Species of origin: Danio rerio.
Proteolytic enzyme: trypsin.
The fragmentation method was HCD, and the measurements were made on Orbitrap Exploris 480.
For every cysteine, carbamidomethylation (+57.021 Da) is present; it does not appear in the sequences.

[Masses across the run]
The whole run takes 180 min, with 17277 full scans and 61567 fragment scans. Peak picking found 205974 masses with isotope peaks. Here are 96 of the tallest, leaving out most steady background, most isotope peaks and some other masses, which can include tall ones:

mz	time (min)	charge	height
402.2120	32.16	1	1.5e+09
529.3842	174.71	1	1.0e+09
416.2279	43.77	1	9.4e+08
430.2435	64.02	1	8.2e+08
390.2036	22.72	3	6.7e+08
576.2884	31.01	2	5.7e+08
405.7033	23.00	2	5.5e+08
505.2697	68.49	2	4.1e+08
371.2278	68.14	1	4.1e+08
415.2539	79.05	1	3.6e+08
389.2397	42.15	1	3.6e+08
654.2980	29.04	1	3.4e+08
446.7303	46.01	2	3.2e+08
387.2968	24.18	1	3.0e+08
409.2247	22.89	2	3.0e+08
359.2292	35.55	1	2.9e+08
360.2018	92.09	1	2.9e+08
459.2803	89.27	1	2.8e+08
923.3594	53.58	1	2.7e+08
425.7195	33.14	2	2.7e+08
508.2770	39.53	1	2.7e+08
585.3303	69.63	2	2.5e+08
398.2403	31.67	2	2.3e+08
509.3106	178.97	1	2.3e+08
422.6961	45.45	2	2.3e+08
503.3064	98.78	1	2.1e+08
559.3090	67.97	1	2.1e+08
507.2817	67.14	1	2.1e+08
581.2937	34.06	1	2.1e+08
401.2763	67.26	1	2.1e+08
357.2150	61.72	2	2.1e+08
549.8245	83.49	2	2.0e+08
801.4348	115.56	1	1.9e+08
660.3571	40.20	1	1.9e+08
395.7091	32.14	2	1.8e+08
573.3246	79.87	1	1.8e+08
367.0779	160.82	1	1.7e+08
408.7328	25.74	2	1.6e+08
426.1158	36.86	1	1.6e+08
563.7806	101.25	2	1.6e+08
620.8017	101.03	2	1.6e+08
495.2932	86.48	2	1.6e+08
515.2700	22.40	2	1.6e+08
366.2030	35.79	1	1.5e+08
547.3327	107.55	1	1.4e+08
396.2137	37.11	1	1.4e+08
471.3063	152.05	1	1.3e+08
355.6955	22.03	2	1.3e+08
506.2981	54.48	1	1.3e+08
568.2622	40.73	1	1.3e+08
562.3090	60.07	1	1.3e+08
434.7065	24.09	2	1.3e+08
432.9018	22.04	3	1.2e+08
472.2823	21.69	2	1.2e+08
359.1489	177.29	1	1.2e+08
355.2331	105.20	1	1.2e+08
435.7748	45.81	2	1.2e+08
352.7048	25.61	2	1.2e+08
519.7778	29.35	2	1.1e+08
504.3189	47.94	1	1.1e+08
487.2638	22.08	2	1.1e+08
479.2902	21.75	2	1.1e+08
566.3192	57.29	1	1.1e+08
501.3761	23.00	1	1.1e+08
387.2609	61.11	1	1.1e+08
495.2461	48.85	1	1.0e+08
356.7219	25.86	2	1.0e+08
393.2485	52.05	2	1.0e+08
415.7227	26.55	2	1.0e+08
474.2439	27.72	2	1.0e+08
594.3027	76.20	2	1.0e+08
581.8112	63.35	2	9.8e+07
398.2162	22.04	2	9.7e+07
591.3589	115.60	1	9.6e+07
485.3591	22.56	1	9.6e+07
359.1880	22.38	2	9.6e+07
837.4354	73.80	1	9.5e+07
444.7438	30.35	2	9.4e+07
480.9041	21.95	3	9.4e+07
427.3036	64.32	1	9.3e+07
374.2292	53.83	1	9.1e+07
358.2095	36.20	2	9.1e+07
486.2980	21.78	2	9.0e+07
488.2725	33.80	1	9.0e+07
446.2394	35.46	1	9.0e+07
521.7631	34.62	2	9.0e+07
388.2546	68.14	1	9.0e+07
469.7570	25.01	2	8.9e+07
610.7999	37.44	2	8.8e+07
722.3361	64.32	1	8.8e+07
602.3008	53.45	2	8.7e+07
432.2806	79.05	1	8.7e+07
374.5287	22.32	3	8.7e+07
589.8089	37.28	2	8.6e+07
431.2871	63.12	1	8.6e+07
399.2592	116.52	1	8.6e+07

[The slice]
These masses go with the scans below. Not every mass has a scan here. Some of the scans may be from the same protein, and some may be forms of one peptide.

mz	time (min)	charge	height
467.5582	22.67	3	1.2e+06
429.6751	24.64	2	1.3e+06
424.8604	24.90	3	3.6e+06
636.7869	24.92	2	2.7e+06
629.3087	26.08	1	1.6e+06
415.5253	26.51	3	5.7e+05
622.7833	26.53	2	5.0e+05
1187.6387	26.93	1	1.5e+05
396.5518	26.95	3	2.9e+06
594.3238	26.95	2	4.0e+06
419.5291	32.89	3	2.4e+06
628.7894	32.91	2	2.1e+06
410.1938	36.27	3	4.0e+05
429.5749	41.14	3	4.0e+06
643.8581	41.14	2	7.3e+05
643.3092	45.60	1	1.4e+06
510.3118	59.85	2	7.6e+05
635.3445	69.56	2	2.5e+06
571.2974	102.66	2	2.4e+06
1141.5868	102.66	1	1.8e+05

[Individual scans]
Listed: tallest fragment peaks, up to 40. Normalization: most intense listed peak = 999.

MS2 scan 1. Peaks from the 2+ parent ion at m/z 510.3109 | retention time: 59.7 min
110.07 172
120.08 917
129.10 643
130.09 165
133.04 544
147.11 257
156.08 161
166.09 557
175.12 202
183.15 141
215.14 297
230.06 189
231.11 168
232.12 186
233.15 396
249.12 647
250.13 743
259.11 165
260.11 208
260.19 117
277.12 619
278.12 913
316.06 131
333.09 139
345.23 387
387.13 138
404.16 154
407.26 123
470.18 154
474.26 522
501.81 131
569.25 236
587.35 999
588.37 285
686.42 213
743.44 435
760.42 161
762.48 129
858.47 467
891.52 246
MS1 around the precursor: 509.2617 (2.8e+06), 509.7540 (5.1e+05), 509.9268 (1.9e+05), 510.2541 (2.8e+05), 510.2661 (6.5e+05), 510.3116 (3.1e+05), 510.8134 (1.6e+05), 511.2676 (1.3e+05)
Proposed peptide: KEELIFLK (55%); KEELLFLK (30%)
Leucine and isoleucine cannot be told apart here.
Fragment annotation, assuming the first: 120.08 imm F | 129.10 y1-H2O | 147.11 y1 | 891.52 y7 | 130.09 y1-NH3 | 760.42 b6 | 501.81 p-NH3^2+ | 762.48 y6 | 407.26 y3 | 260.19 y2

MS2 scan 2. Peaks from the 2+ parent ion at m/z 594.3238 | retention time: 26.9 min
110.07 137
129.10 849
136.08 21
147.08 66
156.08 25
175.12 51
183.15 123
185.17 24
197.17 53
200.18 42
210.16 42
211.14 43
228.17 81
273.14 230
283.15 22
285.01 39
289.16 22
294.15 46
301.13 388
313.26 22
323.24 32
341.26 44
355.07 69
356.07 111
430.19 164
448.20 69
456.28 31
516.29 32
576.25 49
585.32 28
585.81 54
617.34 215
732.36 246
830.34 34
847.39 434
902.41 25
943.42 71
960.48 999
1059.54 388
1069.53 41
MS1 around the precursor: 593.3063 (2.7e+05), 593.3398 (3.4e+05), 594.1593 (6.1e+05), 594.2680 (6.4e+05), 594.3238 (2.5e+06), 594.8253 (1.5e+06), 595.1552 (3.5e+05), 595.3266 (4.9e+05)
Proposed peptide: KVIDDTNLNR (99%)
Fragment annotation: 960.48 y8 | 847.39 y7 | 1059.54 y9 | 732.36 y6 | 617.34 y5 | 228.17 b2 | 585.81 p-NH3^2+ | 175.12 y1 | 341.26 b3 | 211.14 b2-NH3 | 210.16 b2-H2O | 200.18 a2 | 516.29 y4 | 323.24 b3-H2O | 456.28 b4 | 585.32 p-H2O^2+ | 289.16 y2 | 313.26 a3

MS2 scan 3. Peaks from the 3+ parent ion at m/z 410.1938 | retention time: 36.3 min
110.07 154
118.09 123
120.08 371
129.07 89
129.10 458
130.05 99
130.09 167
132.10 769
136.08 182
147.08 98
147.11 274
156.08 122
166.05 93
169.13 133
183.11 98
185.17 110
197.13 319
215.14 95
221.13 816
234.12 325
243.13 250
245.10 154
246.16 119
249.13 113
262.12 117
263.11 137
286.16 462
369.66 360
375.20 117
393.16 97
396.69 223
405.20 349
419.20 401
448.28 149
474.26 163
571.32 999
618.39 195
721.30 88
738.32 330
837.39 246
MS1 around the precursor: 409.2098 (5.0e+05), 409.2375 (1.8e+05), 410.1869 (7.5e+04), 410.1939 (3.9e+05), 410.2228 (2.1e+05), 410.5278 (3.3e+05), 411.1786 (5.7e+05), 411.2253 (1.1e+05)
Proposed peptide: KNHDNEVMEL (75%); other (25%)
Fragment annotation: 132.10 y1 | 419.20 b7^2+ | 369.66 b6^2+ | 738.32 b6 | 243.13 y2-H2O | 837.39 b7 | 110.07 imm H | 721.30 b6-NH3

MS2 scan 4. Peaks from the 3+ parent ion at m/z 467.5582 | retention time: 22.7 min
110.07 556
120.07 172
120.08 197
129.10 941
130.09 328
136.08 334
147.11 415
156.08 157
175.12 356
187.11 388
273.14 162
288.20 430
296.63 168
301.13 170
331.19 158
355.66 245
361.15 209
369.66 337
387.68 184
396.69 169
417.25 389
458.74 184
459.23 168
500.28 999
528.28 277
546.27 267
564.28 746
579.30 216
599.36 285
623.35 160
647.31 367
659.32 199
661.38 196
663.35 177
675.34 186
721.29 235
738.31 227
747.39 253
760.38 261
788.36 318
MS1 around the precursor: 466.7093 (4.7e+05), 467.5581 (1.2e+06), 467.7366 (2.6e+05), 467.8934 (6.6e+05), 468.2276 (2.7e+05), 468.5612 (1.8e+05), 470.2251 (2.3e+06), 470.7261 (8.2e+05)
Proposed peptide: KNHDNEVM(+15.99)ELR (99%)
Fragment annotation: 500.28 y4-CH4SO | 564.28 y4 | 110.07 imm H | 288.20 y2 | 417.25 y3 | 175.12 y1 | 369.66 b6^2+ | 546.27 y4-H2O | 721.29 b6-NH3 | 738.31 b6 | 361.15 b6-NH3^2+ | 663.35 y5 | 296.63 b5-NH3^2+

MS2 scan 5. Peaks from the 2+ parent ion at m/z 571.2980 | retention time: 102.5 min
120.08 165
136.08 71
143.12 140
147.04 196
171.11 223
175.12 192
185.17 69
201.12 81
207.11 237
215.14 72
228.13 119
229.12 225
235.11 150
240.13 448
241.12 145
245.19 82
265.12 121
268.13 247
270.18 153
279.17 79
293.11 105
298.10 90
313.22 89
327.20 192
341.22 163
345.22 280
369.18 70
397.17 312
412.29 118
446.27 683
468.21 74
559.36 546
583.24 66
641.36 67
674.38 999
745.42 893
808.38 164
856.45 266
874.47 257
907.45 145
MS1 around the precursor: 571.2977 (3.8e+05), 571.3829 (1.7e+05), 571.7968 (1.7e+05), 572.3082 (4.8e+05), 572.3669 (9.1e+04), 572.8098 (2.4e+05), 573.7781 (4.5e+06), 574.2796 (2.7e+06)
Proposed peptide: (-17.03)-QGVEADITGLR (99%)
Fragment annotation: 674.38 y6 | 745.42 y7 | 446.27 y4 | 559.36 y5 | 240.13 a3 | 397.17 b4 | 345.22 y3 | 856.45 y8-H2O | 874.47 y8 | 268.13 b3 | 229.12 internal VE | 171.11 internal GL | 175.12 y1 | 143.12 internal GL-CO | 201.12 internal VE-CO | 468.21 b5 | 215.14 internal IT | 369.18 a4 | 583.24 b6

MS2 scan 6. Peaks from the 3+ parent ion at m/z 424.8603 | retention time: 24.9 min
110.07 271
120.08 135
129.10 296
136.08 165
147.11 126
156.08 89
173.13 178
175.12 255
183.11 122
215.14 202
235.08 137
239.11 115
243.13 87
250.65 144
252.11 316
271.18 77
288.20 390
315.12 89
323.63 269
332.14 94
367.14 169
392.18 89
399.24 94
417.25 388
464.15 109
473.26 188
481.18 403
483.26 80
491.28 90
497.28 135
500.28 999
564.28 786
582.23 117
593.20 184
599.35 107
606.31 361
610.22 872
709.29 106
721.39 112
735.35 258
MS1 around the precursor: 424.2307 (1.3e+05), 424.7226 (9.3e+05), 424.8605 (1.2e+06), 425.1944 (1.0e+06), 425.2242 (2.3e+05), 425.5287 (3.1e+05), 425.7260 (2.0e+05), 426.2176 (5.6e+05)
Compared with scan 4, this peptide measures about 128.09 Da lighter. Recurring here: that scan's y1, y2, y3 and y4. Moved by the same mass: that scan's b6 to 610.22 (b5 here).
Proposed peptide: NHDNEVM(+15.99)ELR (99%)
Fragment annotation: 500.28 y4-CH4SO | 610.22 b5 | 564.28 y4 | 481.18 b4 | 288.20 y2 | 417.25 y3 | 252.11 b2 | 110.07 imm H | 175.12 y1 | 215.14 internal EL-CO | 593.20 b5-NH3 | 367.14 b3 | 235.08 b2-NH3 | 582.23 a5 | 464.15 b4-NH3 | 599.35 y5-CH4SO | 709.29 b6 | 399.24 y3-H2O | 243.13 internal EL | 271.18 y2-NH3

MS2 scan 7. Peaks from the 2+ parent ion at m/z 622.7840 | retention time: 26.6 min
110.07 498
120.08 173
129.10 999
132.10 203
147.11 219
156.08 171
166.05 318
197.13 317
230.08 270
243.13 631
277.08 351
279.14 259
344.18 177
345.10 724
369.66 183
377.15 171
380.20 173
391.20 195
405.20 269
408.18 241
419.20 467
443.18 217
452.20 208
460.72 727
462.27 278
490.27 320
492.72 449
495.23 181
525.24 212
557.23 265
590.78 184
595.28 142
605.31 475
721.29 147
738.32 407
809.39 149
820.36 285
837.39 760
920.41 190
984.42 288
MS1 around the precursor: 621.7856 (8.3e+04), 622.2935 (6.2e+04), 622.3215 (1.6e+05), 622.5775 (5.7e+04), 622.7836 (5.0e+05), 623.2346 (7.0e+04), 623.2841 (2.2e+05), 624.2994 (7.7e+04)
Against scan 4, the neutral mass is about 156.10 Da lighter. Recurring here: scan 4's b6 and b6^2+. Moved by the same mass: that scan's y2 to 132.10 (y1 here), y4 to 408.18 (y3 here).
Proposed peptide: KNHDNEVM(+15.99)EL (99%)
Fragment annotation: 837.39 b7 | 243.13 y2-H2O | 110.07 imm H | 419.20 b7^2+ | 492.72 b8^2+ | 738.32 b6 | 277.08 internal M(+15.99)E | 984.42 b8 | 820.36 b7-NH3 | 230.08 internal DN | 557.23 b9^2+ | 408.18 y3 | 132.10 y1 | 590.78 p-CH4SO^2+ | 369.66 b6^2+ | 495.23 b4 | 344.18 y3-CH4SO | 380.20 b3 | 809.39 a7 | 721.29 b6-NH3

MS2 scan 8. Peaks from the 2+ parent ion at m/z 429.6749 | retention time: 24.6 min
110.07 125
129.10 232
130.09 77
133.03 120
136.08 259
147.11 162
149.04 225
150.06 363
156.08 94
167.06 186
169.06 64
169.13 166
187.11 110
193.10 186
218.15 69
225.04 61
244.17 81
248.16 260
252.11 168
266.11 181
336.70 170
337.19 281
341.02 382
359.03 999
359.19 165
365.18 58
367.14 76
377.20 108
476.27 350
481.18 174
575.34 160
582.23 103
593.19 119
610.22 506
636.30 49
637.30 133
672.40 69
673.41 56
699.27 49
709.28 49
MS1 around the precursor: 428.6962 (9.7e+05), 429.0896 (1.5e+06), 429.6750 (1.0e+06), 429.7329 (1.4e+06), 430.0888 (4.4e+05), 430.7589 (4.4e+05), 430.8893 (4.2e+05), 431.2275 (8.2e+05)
Against scan 6, this peptide measures about 414.22 Da lighter. Shared peaks include scan 6's b2, b3, b4, b5 and b6. Moved by the same mass: scan 6's y4 to 150.06 (y1 here).
Proposed peptide: NHDNEVM (98%)
Fragment annotation: 610.22 b5 | 150.06 y1 | 481.18 b4 | 252.11 b2 | 110.07 imm H | 593.19 b5-NH3 | 582.23 a5 | 367.14 b3 | 709.28 b6

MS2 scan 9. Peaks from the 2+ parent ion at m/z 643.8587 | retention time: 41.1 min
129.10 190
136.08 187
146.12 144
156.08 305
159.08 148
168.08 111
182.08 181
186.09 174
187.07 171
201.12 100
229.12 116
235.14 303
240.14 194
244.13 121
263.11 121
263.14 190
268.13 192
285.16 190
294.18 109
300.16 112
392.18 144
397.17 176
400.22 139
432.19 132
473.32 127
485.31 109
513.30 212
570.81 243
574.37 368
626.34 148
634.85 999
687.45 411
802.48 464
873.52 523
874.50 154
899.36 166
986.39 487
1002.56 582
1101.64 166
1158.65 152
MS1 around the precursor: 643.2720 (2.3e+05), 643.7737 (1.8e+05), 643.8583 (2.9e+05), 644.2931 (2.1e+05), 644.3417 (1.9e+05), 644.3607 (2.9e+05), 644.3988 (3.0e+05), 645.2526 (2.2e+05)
Proposed peptide: QGVEADITGLRK (99%)
Fragment annotation: 634.85 p-H2O^2+ | 1002.56 y9 | 873.52 y8 | 802.48 y7 | 687.45 y6 | 574.37 y5 | 570.81 b11^2+ | 268.13 b3-NH3 | 129.10 y1-H2O | 285.16 b3 | 397.17 b4-NH3 | 186.09 b2 | 187.07 internal AD | 1158.65 y11 | 159.08 internal TG | 473.32 y4 | 229.12 internal VE | 300.16 internal VEA | 168.08 b2-H2O | 201.12 internal VE-CO

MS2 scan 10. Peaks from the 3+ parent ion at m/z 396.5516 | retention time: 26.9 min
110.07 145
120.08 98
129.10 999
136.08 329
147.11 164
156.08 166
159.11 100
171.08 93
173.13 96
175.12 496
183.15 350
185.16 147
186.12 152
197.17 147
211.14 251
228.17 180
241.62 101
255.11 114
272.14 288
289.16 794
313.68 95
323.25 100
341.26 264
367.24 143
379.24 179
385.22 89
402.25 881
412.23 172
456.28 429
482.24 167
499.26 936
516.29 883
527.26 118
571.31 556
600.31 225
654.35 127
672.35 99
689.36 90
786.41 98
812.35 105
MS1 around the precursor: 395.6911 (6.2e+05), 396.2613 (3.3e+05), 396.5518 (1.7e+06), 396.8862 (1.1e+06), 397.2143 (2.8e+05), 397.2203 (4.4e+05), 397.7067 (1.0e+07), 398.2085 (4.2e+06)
Same neutral mass as scan 2, in a different charge state and at about the same time. Recurring here: scan 2's b2, b3, b4, y1, y2 and y4.
Proposed peptide: KVIDDTNLNR (99%)
Fragment annotation: 499.26 y4-NH3 | 516.29 y4 | 402.25 y3 | 289.16 y2 | 571.31 b5 | 175.12 y1 | 456.28 b4 | 272.14 y2-NH3 | 341.26 b3 | 211.14 b2-NH3 | 600.31 y5-NH3 | 228.17 b2 | 654.35 b6-H2O | 323.25 b3-H2O | 672.35 b6 | 786.41 b7 | 385.22 y3-NH3

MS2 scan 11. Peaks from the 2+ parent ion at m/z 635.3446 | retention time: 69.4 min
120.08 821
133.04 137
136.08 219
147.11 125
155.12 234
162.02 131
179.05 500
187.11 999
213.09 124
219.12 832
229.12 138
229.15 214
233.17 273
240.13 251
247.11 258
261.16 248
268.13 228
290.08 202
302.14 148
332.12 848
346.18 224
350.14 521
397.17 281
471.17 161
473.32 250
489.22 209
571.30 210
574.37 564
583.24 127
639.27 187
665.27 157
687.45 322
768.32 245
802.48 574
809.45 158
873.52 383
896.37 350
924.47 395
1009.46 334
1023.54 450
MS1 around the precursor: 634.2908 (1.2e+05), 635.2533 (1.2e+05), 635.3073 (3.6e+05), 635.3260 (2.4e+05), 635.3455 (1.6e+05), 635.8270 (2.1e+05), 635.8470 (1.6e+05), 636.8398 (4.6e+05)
Relative to scan 9, the neutral mass is about 17.03 Da lighter. The peaks in common include that scan's y4, y5, y6, y7 and y8. Moved by the same mass: scan 9's b3 to 268.13.
Proposed peptide: (-17.03)-QGVEADITGLRK (99%)
Fragment annotation: 802.48 y7 | 574.37 y5 | 873.52 y8 | 687.45 y6 | 397.17 b4 | 240.13 a3 | 473.32 y4 | 268.13 b3 | 583.24 b6 | 147.11 y1
Likely interfering peptide: FLIQEGYEDR [z=2] - 261.16 b2 | 639.27 y5 | 768.32 y6 | 896.37 y7 | 1009.46 y8

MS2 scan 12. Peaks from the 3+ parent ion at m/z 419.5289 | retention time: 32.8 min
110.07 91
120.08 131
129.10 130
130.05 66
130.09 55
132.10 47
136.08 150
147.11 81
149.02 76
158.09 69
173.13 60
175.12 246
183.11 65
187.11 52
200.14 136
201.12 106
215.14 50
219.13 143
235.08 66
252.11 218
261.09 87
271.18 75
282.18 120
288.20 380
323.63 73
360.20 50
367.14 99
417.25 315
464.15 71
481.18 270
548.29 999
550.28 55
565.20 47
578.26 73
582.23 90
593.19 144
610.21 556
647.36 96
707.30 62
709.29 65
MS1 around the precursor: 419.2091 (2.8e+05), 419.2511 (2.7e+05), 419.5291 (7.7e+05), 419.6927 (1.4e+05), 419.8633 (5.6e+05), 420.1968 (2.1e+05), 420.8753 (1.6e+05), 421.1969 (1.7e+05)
Compared with scan 6, the neutral mass is about 15.99 Da lighter. The peaks in common include that scan's b2, b3, b4, b6, y1, y2 and y3. Moved by the same mass: scan 6's y4 to 548.29.
Proposed peptide: NHDNEVMELR (99%)
Fragment annotation: 548.29 y4 | 288.20 y2 | 417.25 y3 | 481.18 b4 | 175.12 y1 | 252.11 b2 | 593.19 b5-NH3 | 367.14 b3 | 647.36 y5 | 110.07 imm H | 261.09 internal ME | 271.18 y2-NH3 | 464.15 b4-NH3 | 158.09 y1-NH3 | 235.08 b2-NH3 | 709.29 b6

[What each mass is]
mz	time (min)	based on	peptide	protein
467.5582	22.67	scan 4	KNHDNEVM(+15.99)ELR	krt18 (or a close relative)
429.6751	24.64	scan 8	NHDNEVM	krt18 (or a close relative)
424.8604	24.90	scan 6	NHDNEVM(+15.99)ELR	krt18 (or a close relative)
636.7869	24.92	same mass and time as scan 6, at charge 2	NHDNEVM(+15.99)ELR	krt18 (or a close relative)
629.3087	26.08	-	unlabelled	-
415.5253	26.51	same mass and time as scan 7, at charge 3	KNHDNEVM(+15.99)EL	krt18 (or a close relative)
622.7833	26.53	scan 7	KNHDNEVM(+15.99)EL	krt18 (or a close relative)
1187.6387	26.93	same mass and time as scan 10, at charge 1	KVIDDTNLNR	krt18 (or a close relative)
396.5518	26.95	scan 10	KVIDDTNLNR	krt18 (or a close relative)
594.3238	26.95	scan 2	KVIDDTNLNR	krt18 (or a close relative)
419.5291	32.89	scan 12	NHDNEVMELR	krt18 (or a close relative)
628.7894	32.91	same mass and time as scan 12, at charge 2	NHDNEVMELR	krt18 (or a close relative)
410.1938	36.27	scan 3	KNHDNEVMEL (uncertain)	krt18 (or a close relative), if the peptide is right
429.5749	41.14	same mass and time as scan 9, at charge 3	QGVEADITGLRK	krt18 (or a close relative)
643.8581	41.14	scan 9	QGVEADITGLRK	krt18 (or a close relative)
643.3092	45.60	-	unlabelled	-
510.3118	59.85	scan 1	KEELIFLK (I or L uncertain)	krt18 (or a close relative)
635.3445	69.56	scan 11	(-17.03)-QGVEADITGLRK	krt18 (or a close relative)
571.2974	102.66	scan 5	(-17.03)-QGVEADITGLR	krt18 (or a close relative)
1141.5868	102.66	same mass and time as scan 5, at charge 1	(-17.03)-QGVEADITGLR	krt18 (or a close relative)

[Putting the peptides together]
- Scans 1, 2, 4, 5, 6, 7, 8, 9, 10, 11 and 12: 8 peptides of Keratin, type I cytoskeletal 18 (krt18, Q7ZTS4). These scans cover residues 180-200 and 211-229 of its 431 residues. Scan 3 may belong here too.